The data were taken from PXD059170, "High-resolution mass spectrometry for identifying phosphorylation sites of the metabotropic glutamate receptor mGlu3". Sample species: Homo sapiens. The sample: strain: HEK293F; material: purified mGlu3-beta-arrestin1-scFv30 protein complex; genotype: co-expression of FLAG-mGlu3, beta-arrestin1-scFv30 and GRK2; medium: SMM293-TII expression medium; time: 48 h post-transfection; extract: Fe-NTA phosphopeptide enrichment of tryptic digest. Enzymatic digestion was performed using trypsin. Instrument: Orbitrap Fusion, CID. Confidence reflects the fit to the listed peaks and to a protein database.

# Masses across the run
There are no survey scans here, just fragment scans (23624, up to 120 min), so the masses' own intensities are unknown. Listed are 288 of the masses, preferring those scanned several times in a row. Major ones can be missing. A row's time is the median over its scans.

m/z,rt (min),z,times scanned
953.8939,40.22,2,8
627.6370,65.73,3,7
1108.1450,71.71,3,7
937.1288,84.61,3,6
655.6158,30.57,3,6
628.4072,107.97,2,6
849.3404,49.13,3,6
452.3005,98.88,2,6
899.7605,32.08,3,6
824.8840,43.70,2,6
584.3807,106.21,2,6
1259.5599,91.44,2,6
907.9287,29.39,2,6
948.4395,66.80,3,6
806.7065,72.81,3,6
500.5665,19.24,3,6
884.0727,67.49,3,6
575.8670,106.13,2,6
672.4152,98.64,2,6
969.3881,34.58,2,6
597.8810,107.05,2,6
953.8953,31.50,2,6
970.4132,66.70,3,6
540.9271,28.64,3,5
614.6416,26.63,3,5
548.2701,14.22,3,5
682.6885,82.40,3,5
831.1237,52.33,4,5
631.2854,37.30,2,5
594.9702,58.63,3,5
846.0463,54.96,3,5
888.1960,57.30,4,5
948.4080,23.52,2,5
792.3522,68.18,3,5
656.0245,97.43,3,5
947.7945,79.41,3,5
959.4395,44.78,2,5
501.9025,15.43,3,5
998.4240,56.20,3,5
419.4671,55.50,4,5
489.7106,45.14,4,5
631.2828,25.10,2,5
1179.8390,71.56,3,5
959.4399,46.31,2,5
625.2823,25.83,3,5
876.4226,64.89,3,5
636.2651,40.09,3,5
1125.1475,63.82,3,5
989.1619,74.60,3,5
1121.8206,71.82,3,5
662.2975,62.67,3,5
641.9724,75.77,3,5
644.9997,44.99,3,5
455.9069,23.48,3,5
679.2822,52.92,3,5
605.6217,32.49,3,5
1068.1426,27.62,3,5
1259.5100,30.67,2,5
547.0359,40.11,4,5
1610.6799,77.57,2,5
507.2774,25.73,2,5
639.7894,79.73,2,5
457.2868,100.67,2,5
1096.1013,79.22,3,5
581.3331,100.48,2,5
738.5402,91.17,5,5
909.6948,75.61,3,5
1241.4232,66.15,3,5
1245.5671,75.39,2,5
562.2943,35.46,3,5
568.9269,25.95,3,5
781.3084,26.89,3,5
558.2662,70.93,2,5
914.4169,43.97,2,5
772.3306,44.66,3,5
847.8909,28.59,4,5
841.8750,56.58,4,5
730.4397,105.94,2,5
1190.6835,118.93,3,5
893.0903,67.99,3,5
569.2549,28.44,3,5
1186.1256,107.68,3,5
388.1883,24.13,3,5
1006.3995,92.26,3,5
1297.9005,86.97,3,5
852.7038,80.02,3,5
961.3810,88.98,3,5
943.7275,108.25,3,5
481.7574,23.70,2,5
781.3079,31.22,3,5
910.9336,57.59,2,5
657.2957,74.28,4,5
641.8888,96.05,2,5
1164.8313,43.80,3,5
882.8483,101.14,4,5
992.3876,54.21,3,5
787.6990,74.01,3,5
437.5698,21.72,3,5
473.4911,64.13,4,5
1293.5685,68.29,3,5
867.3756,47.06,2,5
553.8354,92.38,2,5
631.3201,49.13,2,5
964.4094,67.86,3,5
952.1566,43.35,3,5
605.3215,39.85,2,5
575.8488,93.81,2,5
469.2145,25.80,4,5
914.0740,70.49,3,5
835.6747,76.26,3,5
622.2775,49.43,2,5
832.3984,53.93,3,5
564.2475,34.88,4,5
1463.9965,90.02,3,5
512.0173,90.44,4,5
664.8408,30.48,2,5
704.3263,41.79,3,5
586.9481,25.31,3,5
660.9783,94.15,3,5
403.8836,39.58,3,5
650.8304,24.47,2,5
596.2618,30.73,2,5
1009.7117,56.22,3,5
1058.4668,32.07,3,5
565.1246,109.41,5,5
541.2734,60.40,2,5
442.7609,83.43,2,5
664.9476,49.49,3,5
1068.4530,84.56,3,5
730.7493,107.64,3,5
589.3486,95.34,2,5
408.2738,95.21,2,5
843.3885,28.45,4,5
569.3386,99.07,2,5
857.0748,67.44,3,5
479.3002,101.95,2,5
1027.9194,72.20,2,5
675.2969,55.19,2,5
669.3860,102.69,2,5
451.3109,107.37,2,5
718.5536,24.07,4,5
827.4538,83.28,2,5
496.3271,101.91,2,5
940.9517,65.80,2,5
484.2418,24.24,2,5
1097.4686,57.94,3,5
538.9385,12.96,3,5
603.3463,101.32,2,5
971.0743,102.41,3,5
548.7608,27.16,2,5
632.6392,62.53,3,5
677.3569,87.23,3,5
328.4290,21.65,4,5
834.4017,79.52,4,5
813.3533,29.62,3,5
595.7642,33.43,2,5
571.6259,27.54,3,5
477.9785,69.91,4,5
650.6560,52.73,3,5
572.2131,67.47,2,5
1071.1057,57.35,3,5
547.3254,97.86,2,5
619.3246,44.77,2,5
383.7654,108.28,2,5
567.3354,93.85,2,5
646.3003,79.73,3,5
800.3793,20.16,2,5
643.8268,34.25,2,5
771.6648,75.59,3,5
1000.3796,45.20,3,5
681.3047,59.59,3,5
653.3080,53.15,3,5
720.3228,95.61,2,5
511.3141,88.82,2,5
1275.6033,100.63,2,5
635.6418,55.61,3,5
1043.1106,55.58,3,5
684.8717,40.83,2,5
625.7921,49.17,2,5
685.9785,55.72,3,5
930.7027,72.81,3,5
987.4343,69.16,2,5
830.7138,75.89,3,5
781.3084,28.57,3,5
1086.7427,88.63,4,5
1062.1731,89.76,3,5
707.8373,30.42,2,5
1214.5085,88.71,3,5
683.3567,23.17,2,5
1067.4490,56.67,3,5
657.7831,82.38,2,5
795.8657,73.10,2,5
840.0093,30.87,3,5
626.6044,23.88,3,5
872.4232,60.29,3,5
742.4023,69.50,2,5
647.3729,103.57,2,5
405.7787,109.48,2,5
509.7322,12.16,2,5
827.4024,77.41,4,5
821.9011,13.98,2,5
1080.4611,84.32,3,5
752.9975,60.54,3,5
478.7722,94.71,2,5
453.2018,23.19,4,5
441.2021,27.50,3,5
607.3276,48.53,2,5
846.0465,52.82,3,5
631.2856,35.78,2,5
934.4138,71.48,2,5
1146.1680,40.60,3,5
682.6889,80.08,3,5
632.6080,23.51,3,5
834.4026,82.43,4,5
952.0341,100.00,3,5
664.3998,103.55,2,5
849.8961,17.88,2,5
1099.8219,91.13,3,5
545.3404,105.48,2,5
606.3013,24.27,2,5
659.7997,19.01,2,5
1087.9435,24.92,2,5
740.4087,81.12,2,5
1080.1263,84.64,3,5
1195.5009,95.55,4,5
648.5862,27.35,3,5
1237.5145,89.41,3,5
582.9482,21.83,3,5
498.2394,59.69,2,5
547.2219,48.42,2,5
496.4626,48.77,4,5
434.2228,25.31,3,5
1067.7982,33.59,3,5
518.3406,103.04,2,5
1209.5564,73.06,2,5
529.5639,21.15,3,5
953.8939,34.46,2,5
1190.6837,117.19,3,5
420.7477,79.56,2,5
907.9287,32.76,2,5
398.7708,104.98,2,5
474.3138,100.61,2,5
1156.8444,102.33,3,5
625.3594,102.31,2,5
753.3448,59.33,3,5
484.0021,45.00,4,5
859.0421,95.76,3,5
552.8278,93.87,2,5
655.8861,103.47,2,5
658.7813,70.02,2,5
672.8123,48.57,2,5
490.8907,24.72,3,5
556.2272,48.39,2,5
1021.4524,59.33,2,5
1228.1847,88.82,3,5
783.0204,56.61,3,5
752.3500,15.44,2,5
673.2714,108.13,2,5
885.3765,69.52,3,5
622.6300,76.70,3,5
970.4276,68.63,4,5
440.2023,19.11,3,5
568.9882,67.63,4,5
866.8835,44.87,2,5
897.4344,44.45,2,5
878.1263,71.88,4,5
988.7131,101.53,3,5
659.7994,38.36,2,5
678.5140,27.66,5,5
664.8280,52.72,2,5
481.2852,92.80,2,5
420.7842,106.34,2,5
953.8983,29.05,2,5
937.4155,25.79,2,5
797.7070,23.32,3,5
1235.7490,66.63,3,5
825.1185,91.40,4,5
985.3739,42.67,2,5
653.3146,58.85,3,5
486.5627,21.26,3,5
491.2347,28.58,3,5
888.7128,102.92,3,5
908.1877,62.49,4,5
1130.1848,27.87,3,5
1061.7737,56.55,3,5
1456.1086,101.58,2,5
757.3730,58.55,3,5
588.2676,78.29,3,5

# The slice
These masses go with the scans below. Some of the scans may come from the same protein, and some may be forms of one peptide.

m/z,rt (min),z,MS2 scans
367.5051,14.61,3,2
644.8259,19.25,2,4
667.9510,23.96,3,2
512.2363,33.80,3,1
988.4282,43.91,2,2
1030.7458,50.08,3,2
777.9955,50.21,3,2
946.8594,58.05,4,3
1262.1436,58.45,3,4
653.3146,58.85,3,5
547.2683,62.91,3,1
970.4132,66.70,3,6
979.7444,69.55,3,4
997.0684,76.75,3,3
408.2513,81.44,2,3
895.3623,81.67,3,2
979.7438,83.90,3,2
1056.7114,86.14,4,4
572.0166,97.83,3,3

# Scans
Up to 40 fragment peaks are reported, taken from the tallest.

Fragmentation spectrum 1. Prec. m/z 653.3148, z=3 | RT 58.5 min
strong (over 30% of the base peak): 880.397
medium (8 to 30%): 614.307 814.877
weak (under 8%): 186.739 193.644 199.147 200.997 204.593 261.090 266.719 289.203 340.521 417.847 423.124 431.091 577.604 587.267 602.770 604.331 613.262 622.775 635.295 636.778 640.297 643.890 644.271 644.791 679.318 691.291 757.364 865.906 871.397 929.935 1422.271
Proposed peptide: VVMDGVISDHECQELQR
Assignment confidence: 90%
Could also be: none found
Source protein: Prolyl 3-hydroxylase 1 (P3H1, Q32P28)
Assigned peaks: 199.147 -> b2, 587.267 -> y15^3, 622.775 -> y10^2, 679.318 -> y11^2, 757.364 -> y13^2, 814.877 -> y14^2, 871.397 -> y15-H2O^2, 880.397 -> y15^2, 929.935 -> y16^2

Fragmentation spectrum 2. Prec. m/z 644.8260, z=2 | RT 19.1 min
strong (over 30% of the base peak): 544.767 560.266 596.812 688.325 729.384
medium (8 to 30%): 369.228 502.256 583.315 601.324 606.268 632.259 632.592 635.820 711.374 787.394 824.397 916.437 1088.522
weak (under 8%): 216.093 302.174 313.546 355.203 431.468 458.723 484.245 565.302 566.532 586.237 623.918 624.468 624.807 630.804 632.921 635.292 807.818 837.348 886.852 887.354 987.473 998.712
Proposed peptide: TVTAEVQPQCGR
Assignment confidence: 99%
Could also be: none found
Source protein: Prolyl 3-hydroxylase 1 (P3H1, Q32P28)
Assigned peaks: 302.174 -> b3, 355.203 -> b4-H2O, 458.723 -> y8^2, 484.245 -> b5-H2O, 502.256 -> b5, 544.767 -> y10^2, 560.266 -> y5, 583.315 -> b6-H2O, 601.324 -> b6, 635.820 -> precursor-H2O^2, 688.325 -> y6, 711.374 -> b7-H2O, 729.384 -> b7, 787.394 -> y7, 916.437 -> y8, 987.473 -> y9, 1088.522 -> y10

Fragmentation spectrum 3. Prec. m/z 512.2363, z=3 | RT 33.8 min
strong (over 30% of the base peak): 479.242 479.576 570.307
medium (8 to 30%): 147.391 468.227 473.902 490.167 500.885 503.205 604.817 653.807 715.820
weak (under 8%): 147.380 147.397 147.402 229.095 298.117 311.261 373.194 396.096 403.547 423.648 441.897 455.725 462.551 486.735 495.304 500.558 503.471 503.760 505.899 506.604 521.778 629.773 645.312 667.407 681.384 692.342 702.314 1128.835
Proposed peptide: NNS[Phospho]PPTVGAFGHTR
Assignment confidence: 85%
Could also be: none found
Source protein: Ankyrin repeat and LEM domain-containing protein 2 (ANKLE2, Q86XL3)
Assigned peaks: 229.095 -> b2, 298.117 -> b3-H3PO4, 373.194 -> y7^2, 396.096 -> b3, 479.576 -> precursor-H3PO4^3, 521.778 -> y10^2, 570.307 -> y11^2, 604.817 -> y12-H3PO4^2, 653.807 -> y12^2, 692.342 -> b7-H3PO4, 702.314 -> y13-NH3^2

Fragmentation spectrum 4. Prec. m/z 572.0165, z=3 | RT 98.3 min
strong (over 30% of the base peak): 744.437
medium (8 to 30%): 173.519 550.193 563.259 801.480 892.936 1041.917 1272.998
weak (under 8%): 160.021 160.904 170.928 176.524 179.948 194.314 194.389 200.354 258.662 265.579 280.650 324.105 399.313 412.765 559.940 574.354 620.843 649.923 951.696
Proposed peptide: no peptide assigned

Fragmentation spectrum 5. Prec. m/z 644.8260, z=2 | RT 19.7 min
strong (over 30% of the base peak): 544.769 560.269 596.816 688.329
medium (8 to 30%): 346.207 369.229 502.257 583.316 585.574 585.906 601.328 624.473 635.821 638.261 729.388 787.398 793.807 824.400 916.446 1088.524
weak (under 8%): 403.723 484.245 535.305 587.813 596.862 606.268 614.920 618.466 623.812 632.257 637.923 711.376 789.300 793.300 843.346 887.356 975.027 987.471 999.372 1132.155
Same precursor as scan 2. The peaks in common include that scan's b6, b7, y5, y6, y7, y8, y10 and y10^2.
Proposed peptide: TVTAEVQPQCGR
Assignment confidence: 99%
Could also be: none found
Source protein: Prolyl 3-hydroxylase 1 (P3H1, Q32P28)
Assigned peaks: 484.245 -> b5-H2O, 502.257 -> b5, 544.769 -> y10^2, 560.269 -> y5, 583.316 -> b6-H2O, 601.328 -> b6, 635.821 -> precursor-H2O^2, 688.329 -> y6, 711.376 -> b7-H2O, 729.388 -> b7, 787.398 -> y7, 916.446 -> y8, 1088.524 -> y10

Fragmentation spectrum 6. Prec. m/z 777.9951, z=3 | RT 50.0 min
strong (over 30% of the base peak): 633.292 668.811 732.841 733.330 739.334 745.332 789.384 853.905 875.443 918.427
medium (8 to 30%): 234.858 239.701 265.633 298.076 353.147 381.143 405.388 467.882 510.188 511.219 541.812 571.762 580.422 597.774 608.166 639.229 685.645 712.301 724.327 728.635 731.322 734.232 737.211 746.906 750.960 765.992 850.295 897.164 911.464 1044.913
Proposed peptide: EES[Phospho]AEELQAAEHPDEVEDPK
Assignment confidence: 90%
Could also be: none found
Source protein: Small acidic protein (SMAP, O00193)
Assigned peaks: 597.774 -> y10^2, 608.166 -> b5-H2O, 633.292 -> y11^2, 668.811 -> y12^2, 724.327 -> y13-NH3^2, 732.841 -> y13^2, 737.211 -> b6-H2O, 745.332 -> precursor-H3PO4^3, 789.384 -> y14^2, 850.295 -> b7-H2O, 853.905 -> y15^2, 918.427 -> y16^2, 1044.913 -> b18^2

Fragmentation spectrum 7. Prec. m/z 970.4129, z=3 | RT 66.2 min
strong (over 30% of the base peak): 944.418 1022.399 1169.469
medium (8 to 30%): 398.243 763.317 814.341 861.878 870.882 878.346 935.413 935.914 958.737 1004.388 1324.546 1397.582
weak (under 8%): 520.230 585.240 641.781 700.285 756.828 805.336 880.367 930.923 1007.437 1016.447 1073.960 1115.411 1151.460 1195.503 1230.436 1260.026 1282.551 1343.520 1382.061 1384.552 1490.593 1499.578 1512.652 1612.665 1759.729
Proposed peptide: KPATPAEDDEDDDIDLFGSDNEEEDK
Assignment confidence: 99%
Could also be: none found
Source protein: Elongation factor 1-delta (EEF1D, P29692)
Assigned peaks: 398.243 -> b4, 520.230 -> y4, 585.240 -> y10^2, 641.781 -> y11^2, 700.285 -> b13^2, 756.828 -> b14^2, 763.317 -> y6, 805.336 -> b15-H2O^2, 814.341 -> b15^2, 861.878 -> b16-H2O^2, 870.882 -> b16^2, 878.346 -> y7, 935.413 -> b17-H2O^2, 935.914 -> b17-NH3^2, 944.418 -> b17^2, 1004.388 -> y9-H2O, 1007.437 -> b19-H2O^2, 1016.447 -> b19^2, 1022.399 -> y9, 1073.960 -> b20^2, 1151.460 -> y10-H2O, 1169.469 -> y10, 1195.503 -> b22^2, 1260.026 -> b23^2, 1282.551 -> y11, 1324.546 -> b24^2, 1382.061 -> b25^2, 1397.582 -> y12, 1512.652 -> b14

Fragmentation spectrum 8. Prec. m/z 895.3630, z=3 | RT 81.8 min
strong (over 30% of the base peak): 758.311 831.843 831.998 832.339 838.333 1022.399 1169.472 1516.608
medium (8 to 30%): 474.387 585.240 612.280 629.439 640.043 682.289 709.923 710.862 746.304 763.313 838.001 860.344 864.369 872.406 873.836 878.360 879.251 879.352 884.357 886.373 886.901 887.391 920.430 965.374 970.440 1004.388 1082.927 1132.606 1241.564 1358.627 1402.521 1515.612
Relative to scan 7, this peptide measures about 225.15 Da lighter. The peaks in common include scan 7's y6, y9, y10 and y10^2.
Proposed peptide: ATPAEDDEDDDIDLFGSDNEEEDK
Assignment confidence: 90%
Could also be: none found
Source protein: Elongation factor 1-delta (EEF1D, P29692)
Assigned peaks: 585.240 -> y10^2, 763.313 -> y6, 838.001 -> y22^3, 838.333 -> y22^3 13C, 860.344 -> y7-H2O, 965.374 -> y8, 1004.388 -> y9-H2O, 1022.399 -> y9, 1169.472 -> y10, 1402.521 -> b13, 1515.612 -> b14, 1516.608 -> b14 13C

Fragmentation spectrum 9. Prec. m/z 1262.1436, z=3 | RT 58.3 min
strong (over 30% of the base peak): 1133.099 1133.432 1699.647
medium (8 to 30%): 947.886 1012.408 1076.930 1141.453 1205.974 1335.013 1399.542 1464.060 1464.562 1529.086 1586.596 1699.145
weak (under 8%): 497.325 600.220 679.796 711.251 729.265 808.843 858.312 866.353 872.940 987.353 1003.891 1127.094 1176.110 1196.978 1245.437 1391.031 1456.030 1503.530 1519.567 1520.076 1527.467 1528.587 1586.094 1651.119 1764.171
Proposed peptide: EEEPEDEEEEEEEEEYDEEEEEEDDDRPPK
Assignment confidence: 99%
Could also be: none found
Source protein: Transcription elongation factor SPT5 (SUPT5H, O00267)
Assigned peaks: 497.325 -> y4, 600.220 -> int PEDEE, 679.796 -> y11^2, 711.251 -> b6-H2O, 729.265 -> b6, 808.843 -> y13^2, 858.312 -> b7, 866.353 -> y14^2, 947.886 -> y15^2, 987.353 -> b8, 1003.891 -> y16-NH3^2, 1012.408 -> y16^2, 1076.930 -> y17^2, 1133.099 -> y27^3, 1133.432 -> y27^3 13C, 1141.453 -> y18^2, 1176.110 -> y28^3, 1196.978 -> y19-H2O^2, 1205.974 -> y19^2, 1245.437 -> b10, 1335.013 -> y21^2, 1391.031 -> y22-NH3^2, 1399.542 -> y22^2, 1464.060 -> y23^2, 1464.562 -> y23^2 13C, 1503.530 -> b12, 1519.567 -> y24-H2O^2, 1520.076 -> y24-NH3^2, 1528.587 -> y24^2, 1529.086 -> y24^2 13C, 1586.094 -> y25^2, 1586.596 -> y25^2 13C, 1699.145 -> y27^2, 1699.647 -> y27^2 13C

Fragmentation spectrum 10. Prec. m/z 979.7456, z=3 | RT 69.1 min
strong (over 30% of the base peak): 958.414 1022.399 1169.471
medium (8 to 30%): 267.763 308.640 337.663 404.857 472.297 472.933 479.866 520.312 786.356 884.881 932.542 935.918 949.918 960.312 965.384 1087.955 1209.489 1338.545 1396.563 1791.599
Proposed peptide: unknown

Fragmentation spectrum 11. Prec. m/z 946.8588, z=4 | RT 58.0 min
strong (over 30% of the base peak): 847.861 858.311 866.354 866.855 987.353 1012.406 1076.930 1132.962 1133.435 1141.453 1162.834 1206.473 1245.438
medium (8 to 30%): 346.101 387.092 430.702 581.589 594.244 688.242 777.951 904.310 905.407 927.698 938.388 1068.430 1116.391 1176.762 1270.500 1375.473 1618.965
Same neutral mass as scan 9, at another charge and at about the same time. The peaks in common include that scan's b7, b8, b10, y14^2, y16^2, y17^2 and y18^2.
Proposed peptide: EEEPEDEEEEEEEEEYDEEEEEEDDDRPPK
Assignment confidence: 90%
Could also be: none found
Source protein: Transcription elongation factor SPT5 (SUPT5H, O00267)
Assigned peaks: 858.311 -> b7, 866.354 -> y14^2, 866.855 -> y14^2 13C, 987.353 -> b8, 1012.406 -> y16^2, 1068.430 -> y17-NH3^2, 1076.930 -> y17^2, 1116.391 -> b9, 1141.453 -> y18^2, 1245.438 -> b10, 1270.500 -> y20^2

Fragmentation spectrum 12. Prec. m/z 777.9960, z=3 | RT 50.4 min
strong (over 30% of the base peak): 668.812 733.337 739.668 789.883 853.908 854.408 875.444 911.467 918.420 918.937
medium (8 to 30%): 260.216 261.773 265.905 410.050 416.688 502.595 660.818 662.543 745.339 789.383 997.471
The same precursor as scan 6 and at about the same time. Shared peaks include scan 6's y12^2, y14^2, y15^2 and y16^2.
Proposed peptide: EES[Phospho]AEELQAAEHPDEVEDPK
Assignment confidence: 60%
Could also be: none found
Source protein: Small acidic protein (SMAP, O00193), if the peptide is right
Assigned peaks: 668.812 -> y12^2, 745.339 -> precursor-H3PO4^3, 789.383 -> y14^2, 789.883 -> y14^2 13C, 853.908 -> y15^2, 854.408 -> y15^2 13C, 918.420 -> y16^2

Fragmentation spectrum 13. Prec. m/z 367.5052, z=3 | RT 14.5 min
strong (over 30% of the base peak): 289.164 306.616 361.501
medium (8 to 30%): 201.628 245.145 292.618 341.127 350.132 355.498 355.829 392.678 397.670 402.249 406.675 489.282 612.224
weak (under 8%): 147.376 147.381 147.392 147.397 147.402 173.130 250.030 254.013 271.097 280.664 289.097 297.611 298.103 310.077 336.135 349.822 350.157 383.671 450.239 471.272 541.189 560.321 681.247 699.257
Proposed peptide: NHEC[Carbamidomethyl]ASINR
Assignment confidence: 95%
Could also be: none found
Source protein: Serine/threonine-protein phosphatase PP1-alpha catalytic subunit (PPP1CA, P62136) (or a close relative)
Assigned peaks: 201.628 -> y3^2, 245.145 -> y4^2, 271.097 -> b4^2, 280.664 -> y5^2, 289.164 -> y2, 297.611 -> b5-H2O^2, 298.103 -> b5-NH3^2, 306.616 -> b5^2, 341.127 -> b6-H2O^2, 350.132 -> b6^2, 361.501 -> precursor-H2O^3, 397.670 -> b7-H2O^2, 402.249 -> y3, 406.675 -> b7^2, 471.272 -> y4-H2O, 489.282 -> y4, 541.189 -> b4, 560.321 -> y5, 612.224 -> b5, 681.247 -> b6-H2O, 699.257 -> b6

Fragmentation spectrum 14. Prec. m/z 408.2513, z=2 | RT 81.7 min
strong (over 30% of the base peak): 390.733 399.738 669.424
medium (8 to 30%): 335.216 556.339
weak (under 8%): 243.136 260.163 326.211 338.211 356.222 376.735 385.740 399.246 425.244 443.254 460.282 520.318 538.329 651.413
Proposed peptide: ELLLAEK
Assignment confidence: 15%
Could also be: EILLAEK (15%); ELILAEK (15%)
I/L variants: identical fragment masses.
Source protein: Meiosis-specific kinetochore protein (MEIKIN, A0A087WXM9) (or a close relative), if the peptide is right
Assigned peaks (top candidate): 243.136 -> b2, 335.216 -> y6-NH3^2, 338.211 -> b3-H2O, 356.222 -> b3, 399.246 -> precursor-H2O^2, 399.738 -> precursor-NH3^2, 443.254 -> y4-NH3, 460.282 -> y4, 556.339 -> y5-NH3, 669.424 -> y6-NH3

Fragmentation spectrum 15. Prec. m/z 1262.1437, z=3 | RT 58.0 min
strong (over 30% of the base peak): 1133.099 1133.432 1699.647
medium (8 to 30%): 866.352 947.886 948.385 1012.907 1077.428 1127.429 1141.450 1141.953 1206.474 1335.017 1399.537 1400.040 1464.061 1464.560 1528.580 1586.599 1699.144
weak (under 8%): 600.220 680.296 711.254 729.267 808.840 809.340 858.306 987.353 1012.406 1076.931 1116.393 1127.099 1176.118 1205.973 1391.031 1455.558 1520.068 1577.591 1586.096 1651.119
Same precursor as scan 9 and at about the same time. Recurring here: scan 9's y21^2, y22^2, y23^2, y24^2, y25^2, y27^2, y27^3 and y28^3.
Proposed peptide: EEEPEDEEEEEEEEEYDEEEEEEDDDRPPK
Assignment confidence: 90%
Could also be: none found
Source protein: Transcription elongation factor SPT5 (SUPT5H, O00267)
Assigned peaks: 600.220 -> int PEDEE, 711.254 -> b6-H2O, 729.267 -> b6, 808.840 -> y13^2, 809.340 -> y13^2 13C, 858.306 -> b7, 866.352 -> y14^2, 947.886 -> y15^2, 948.385 -> y15^2 13C, 987.353 -> b8, 1012.406 -> y16^2, 1012.907 -> y16^2 13C, 1076.931 -> y17^2, 1116.393 -> b9, 1133.099 -> y27^3, 1133.432 -> y27^3 13C, 1141.450 -> y18^2, 1141.953 -> y18^2 13C, 1176.118 -> y28^3, 1205.973 -> y19^2, 1206.474 -> y19^2 13C, 1335.017 -> y21^2, 1391.031 -> y22-NH3^2, 1399.537 -> y22^2, 1400.040 -> y22^2 13C, 1455.558 -> y23-NH3^2, 1464.061 -> y23^2, 1464.560 -> y23^2 13C, 1520.068 -> y24-NH3^2, 1528.580 -> y24^2, 1577.591 -> y25-NH3^2, 1586.096 -> y25^2, 1586.599 -> y25^2 13C, 1699.144 -> y27^2, 1699.647 -> y27^2 13C

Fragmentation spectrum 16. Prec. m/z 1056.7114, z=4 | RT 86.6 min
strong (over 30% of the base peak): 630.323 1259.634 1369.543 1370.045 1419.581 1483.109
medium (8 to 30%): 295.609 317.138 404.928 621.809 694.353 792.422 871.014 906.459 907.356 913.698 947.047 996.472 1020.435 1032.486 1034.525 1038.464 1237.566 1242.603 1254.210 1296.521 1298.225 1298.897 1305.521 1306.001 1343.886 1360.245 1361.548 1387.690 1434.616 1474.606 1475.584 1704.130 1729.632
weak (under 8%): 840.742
Proposed peptide: YGTELNQGDMKPPS[Phospho]YDSDEGNETEVQPQQNSQLMWK
Assignment confidence: 20%
Could also be: YGTELNQGDMKPPSYDS[Phospho]DEGNETEVQPQQNSQLMWK (20%); YGTELNQGDMKPPSY[Phospho]DSDEGNETEVQPQQNSQLMWK (15%); YGTELNQGDMKPPSYDSDEGNET[Phospho]EVQPQQNSQLMWK (5%)
The site of the modification is ambiguous.
Source protein: Striatin (STRN, O43815), if the peptide is right
Assigned peaks (top candidate): 621.809 -> y10-NH3^2, 630.323 -> y10^2, 694.353 -> y11^2, 792.422 -> y6, 906.459 -> y7, 1034.525 -> y8, 1237.566 -> b11, 1242.603 -> y10-NH3, 1259.634 -> y10, 1296.521 -> b23-NH3^2, 1369.543 -> b24^2, 1387.690 -> y11, 1474.606 -> b26-NH3^2, 1483.109 -> b26^2

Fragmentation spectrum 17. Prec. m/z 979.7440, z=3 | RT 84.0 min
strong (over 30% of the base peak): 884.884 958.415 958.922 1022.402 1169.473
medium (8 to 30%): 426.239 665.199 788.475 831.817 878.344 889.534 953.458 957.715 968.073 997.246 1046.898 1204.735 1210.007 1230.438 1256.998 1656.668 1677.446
Proposed peptide: [Formyl]-KPATPAEDDEDDDIDLFGSDNEEEDK
Assignment confidence: 35%
Could also be: none found
Source protein: Elongation factor 1-delta (EEF1D, P29692), if the peptide is right
Assigned peaks: 426.239 -> b4, 878.344 -> y7, 884.884 -> b16^2, 958.415 -> b17^2, 958.922 -> b17^2 13C, 1022.402 -> y9, 1169.473 -> y10

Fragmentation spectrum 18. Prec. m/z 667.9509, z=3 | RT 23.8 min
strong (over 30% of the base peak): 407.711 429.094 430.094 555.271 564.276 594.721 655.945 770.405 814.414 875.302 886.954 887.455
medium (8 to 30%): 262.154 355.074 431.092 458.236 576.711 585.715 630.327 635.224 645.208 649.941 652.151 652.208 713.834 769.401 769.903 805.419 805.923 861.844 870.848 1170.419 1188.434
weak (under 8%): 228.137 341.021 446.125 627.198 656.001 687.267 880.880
Proposed peptide: SHS[Phospho]PSSPDPDTPSPVGDSR
Assignment confidence: 65%
Could also be: S[Phospho]HSPSSPDPDTPSPVGDSR (10%); SHSPS[Phospho]SPDPDTPSPVGDSR (10%); SHSPSS[Phospho]PDPDTPSPVGDSR (5%)
The site of the modification is ambiguous.
Source protein: Stromal interaction molecule 1 (STIM1, Q13586)
Assigned peaks (top candidate): 262.154 -> y2, 407.711 -> y8^2, 458.236 -> y9^2, 555.271 -> y11-H2O^2, 564.276 -> y11^2, 585.715 -> b11-H2O^2, 594.721 -> b11^2, 630.327 -> y6, 645.208 -> b6-H2O, 713.834 -> y14^2, 814.414 -> y8, 861.844 -> b17-H2O^2, 870.848 -> b17^2, 875.302 -> b8, 1170.419 -> b11-H2O, 1188.434 -> b11

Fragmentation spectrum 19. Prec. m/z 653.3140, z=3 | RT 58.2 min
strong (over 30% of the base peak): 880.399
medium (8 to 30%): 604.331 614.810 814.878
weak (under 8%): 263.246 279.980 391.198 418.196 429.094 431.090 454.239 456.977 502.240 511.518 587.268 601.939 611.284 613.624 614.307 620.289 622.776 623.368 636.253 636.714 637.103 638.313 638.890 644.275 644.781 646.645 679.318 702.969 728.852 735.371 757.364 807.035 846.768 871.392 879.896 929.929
The same precursor as scan 1 and at about the same time. Recurring here: that scan's y10^2, y11^2, y13^2, y14^2, y15^2, y15^3 and y16^2.
Proposed peptide: VVMDGVISDHECQELQR
Assignment confidence: 90%
Could also be: none found
Source protein: Prolyl 3-hydroxylase 1 (P3H1, Q32P28)
Assigned peaks: 502.240 -> b5, 587.268 -> y15^3, 620.289 -> y16^3, 622.776 -> y10^2, 679.318 -> y11^2, 728.852 -> y12^2, 757.364 -> y13^2, 814.878 -> y14^2, 871.392 -> y15-H2O^2, 880.399 -> y15^2, 929.929 -> y16^2

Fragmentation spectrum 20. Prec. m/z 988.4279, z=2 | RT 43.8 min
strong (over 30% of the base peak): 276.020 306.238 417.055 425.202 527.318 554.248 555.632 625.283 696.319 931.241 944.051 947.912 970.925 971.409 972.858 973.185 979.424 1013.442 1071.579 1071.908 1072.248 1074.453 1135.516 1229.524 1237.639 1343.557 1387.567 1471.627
Proposed peptide: ATGTSSGANSEESTAAEFCR
Assignment confidence: 90%
Could also be: none found
Source protein: Stromal interaction molecule 1 (STIM1, Q13586)
Assigned peaks: 425.202 -> y3, 554.248 -> y4, 625.283 -> y5, 696.319 -> y6, 979.424 -> precursor-H2O^2, 1013.442 -> y9, 1074.453 -> b12-H2O, 1229.524 -> y11, 1343.557 -> y12, 1471.627 -> y14

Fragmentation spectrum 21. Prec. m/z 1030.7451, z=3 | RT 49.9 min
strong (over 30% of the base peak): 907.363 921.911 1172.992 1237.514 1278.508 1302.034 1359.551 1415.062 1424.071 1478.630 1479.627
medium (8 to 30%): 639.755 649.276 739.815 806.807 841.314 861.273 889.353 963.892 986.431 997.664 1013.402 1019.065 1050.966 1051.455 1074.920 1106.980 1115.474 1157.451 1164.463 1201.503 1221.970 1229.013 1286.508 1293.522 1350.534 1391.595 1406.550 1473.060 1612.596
Proposed peptide: DQEDEEDEEEGHGLSLNQEEEEEEDK
Assignment confidence: 99%
Could also be: none found
Source protein: Sarcoplasmic reticulum histidine-rich calcium-binding protein (HRC, P23327)
Assigned peaks: 639.755 -> y10^2, 649.276 -> y5, 739.815 -> y12^2, 806.807 -> b14^2, 841.314 -> b15-H2O^2, 861.273 -> b7, 889.353 -> y7-H2O, 907.363 -> y7, 921.911 -> y16^2, 963.892 -> b17^2, 986.431 -> y17^2, 1050.966 -> y18^2, 1115.474 -> y19^2, 1164.463 -> y9, 1172.992 -> y20^2, 1229.013 -> y21-NH3^2, 1237.514 -> y21^2, 1278.508 -> y10, 1293.522 -> y22-NH3^2, 1302.034 -> y22^2, 1350.534 -> b23^2, 1359.551 -> y23^2, 1391.595 -> y11, 1406.550 -> b24-NH3^2, 1415.062 -> b24^2, 1424.071 -> y24^2, 1478.630 -> y12, 1479.627 -> y12 13C, 1612.596 -> b14

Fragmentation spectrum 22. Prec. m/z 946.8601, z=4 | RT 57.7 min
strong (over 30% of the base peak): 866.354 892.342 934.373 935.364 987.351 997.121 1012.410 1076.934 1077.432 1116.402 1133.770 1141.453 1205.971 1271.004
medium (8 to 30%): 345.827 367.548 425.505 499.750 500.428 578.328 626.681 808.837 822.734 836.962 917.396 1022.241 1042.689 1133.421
The same neutral mass as scan 15, in a different charge state and at about the same time. The peaks in common include that scan's b8, b9, y13^2, y14^2, y16^2, y17^2, y18^2 and y19^2.
Proposed peptide: EEEPEDEEEEEEEEEYDEEEEEEDDDRPPK
Assignment confidence: 90%
Could also be: none found
Source protein: Transcription elongation factor SPT5 (SUPT5H, O00267)
Assigned peaks: 808.837 -> y13^2, 866.354 -> y14^2, 987.351 -> b8, 1012.410 -> y16^2, 1076.934 -> y17^2, 1077.432 -> y17^2 13C, 1116.402 -> b9, 1141.453 -> y18^2, 1205.971 -> y19^2

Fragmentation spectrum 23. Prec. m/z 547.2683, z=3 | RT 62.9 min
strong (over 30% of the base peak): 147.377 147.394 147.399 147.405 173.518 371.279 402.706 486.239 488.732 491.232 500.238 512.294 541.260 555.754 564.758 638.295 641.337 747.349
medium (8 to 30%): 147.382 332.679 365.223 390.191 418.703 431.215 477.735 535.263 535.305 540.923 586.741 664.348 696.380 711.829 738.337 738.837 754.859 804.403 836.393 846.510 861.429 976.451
Proposed peptide: AHQVVEDGYEFFAK
Assignment confidence: 99%
Could also be: none found
Source protein: Serine/threonine-protein phosphatase PP1-alpha catalytic subunit (PPP1CA, P62136) (or a close relative)
Assigned peaks: 332.679 -> b6^2, 365.223 -> y3, 390.191 -> b7^2, 402.706 -> y6^2, 418.703 -> b8^2, 431.215 -> y7^2, 488.732 -> y8^2, 491.232 -> b9-H2O^2, 500.238 -> b9^2, 512.294 -> y4, 535.305 -> b5, 541.260 -> precursor-H2O^3, 555.754 -> b10-H2O^2, 564.758 -> b10^2, 638.295 -> b11^2, 641.337 -> y5, 664.348 -> b6, 711.829 -> b12^2, 738.337 -> b13-H2O^2, 738.837 -> b13-NH3^2, 747.349 -> b13^2, 804.403 -> y6, 836.393 -> b8, 861.429 -> y7, 976.451 -> y8

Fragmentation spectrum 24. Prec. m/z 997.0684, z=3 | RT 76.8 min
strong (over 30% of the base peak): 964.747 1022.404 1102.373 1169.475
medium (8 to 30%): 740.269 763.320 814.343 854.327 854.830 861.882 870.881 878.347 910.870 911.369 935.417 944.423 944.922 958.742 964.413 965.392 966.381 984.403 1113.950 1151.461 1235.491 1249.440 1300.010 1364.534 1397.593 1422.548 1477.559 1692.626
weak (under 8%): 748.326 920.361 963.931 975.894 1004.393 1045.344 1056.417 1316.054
Compared with scan 7, the neutral mass is about 79.97 Da heavier. The peaks in common include that scan's y6, y7, y9, y10 and y12. Shifted by that mass, divided by the ion's charge: scan 7's b13^2 to 740.269, b15^2 to 854.327, b16^2 to 910.870, b17^2 to 984.403, b20^2 to 1113.950.
Proposed peptide: KPAT[Phospho]PAEDDEDDDIDLFGSDNEEEDK
Assignment confidence: 90%
Could also be: none found
Source protein: Elongation factor 1-delta (EEF1D, P29692)
Assigned peaks: 740.269 -> b13^2, 763.320 -> y6, 854.327 -> b15^2, 854.830 -> b15^2 13C, 861.882 -> b16-H3PO4^2, 878.347 -> y7, 910.870 -> b16^2, 911.369 -> b16^2 13C, 935.417 -> b17-H3PO4^2, 963.931 -> b18-H3PO4^2, 964.413 -> precursor-H3PO4^3, 964.747 -> precursor-H3PO4^3 13C, 975.894 -> b17-NH3^2, 984.403 -> b17^2, 1004.393 -> y9-H2O, 1022.404 -> y9, 1113.950 -> b20^2, 1151.461 -> y10-H2O, 1169.475 -> y10, 1235.491 -> b22^2, 1300.010 -> b23^2, 1364.534 -> b24^2, 1397.593 -> y12, 1422.548 -> y25-NH3^2

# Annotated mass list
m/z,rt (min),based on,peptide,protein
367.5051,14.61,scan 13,NHEC[Carbamidomethyl]ASINR,PPP1CA (or a close relative)
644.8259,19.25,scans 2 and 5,TVTAEVQPQCGR,P3H1
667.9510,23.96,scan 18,SHS[Phospho]PSSPDPDTPSPVGDSR (site uncertain),STIM1
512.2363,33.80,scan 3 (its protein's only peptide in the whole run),NNS[Phospho]PPTVGAFGHTR,ANKLE2 (rests on one peptide)
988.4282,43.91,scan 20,ATGTSSGANSEESTAAEFCR,STIM1
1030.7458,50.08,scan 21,DQEDEEDEEEGHGLSLNQEEEEEEDK,HRC
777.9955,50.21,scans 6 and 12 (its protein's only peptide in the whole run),EES[Phospho]AEELQAAEHPDEVEDPK,SMAP (rests on one peptide)
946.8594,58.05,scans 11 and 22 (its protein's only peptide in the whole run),EEEPEDEEEEEEEEEYDEEEEEEDDDRPPK,SUPT5H (rests on one peptide)
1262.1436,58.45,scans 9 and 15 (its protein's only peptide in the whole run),EEEPEDEEEEEEEEEYDEEEEEEDDDRPPK,SUPT5H (rests on one peptide)
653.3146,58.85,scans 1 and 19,VVMDGVISDHECQELQR,P3H1
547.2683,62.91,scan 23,AHQVVEDGYEFFAK,PPP1CA (or a close relative)
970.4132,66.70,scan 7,KPATPAEDDEDDDIDLFGSDNEEEDK,EEF1D
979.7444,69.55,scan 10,not assigned,-
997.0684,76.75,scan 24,KPAT[Phospho]PAEDDEDDDIDLFGSDNEEEDK,EEF1D
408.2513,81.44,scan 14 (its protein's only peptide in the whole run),ELLLAEK (only a guess),"MEIKIN (or a close relative), if the peptide is right (rests on one peptide)"
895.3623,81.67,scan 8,ATPAEDDEDDDIDLFGSDNEEEDK,EEF1D
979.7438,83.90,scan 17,[Formyl]-KPATPAEDDEDDDIDLFGSDNEEEDK (only a guess),"EEF1D, if the peptide is right"
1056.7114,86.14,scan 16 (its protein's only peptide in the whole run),YGTELNQGDMKPPS[Phospho]YDSDEGNETEVQPQQNSQLMWK (only a guess),"STRN, if the peptide is right (rests on one peptide)"
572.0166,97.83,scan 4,not assigned,-

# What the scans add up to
- Scans 1, 2, 5 and 19: 2 peptides of Prolyl 3-hydroxylase 1 (P3H1, Q32P28). These scans cover residues 472-488 and 636-647 of its 736 residues.
- Scans 7, 8 and 24: 2 peptides of Elongation factor 1-delta (EEF1D, P29692). These scans cover residues 144-169 of its 281 residues. Scan 17 may belong here too.
- Scans 13 and 23: 2 peptides of Serine/threonine-protein phosphatase PP1-alpha catalytic subunit (PPP1CA, P62136). These scans cover residues 124-132 and 247-260 of its 330 residues. Each could also come from a close relative.
- Scans 18 and 20: 2 peptides of Stromal interaction molecule 1 (STIM1, Q13586). These scans cover residues 31-50 and 616-634 of its 685 residues.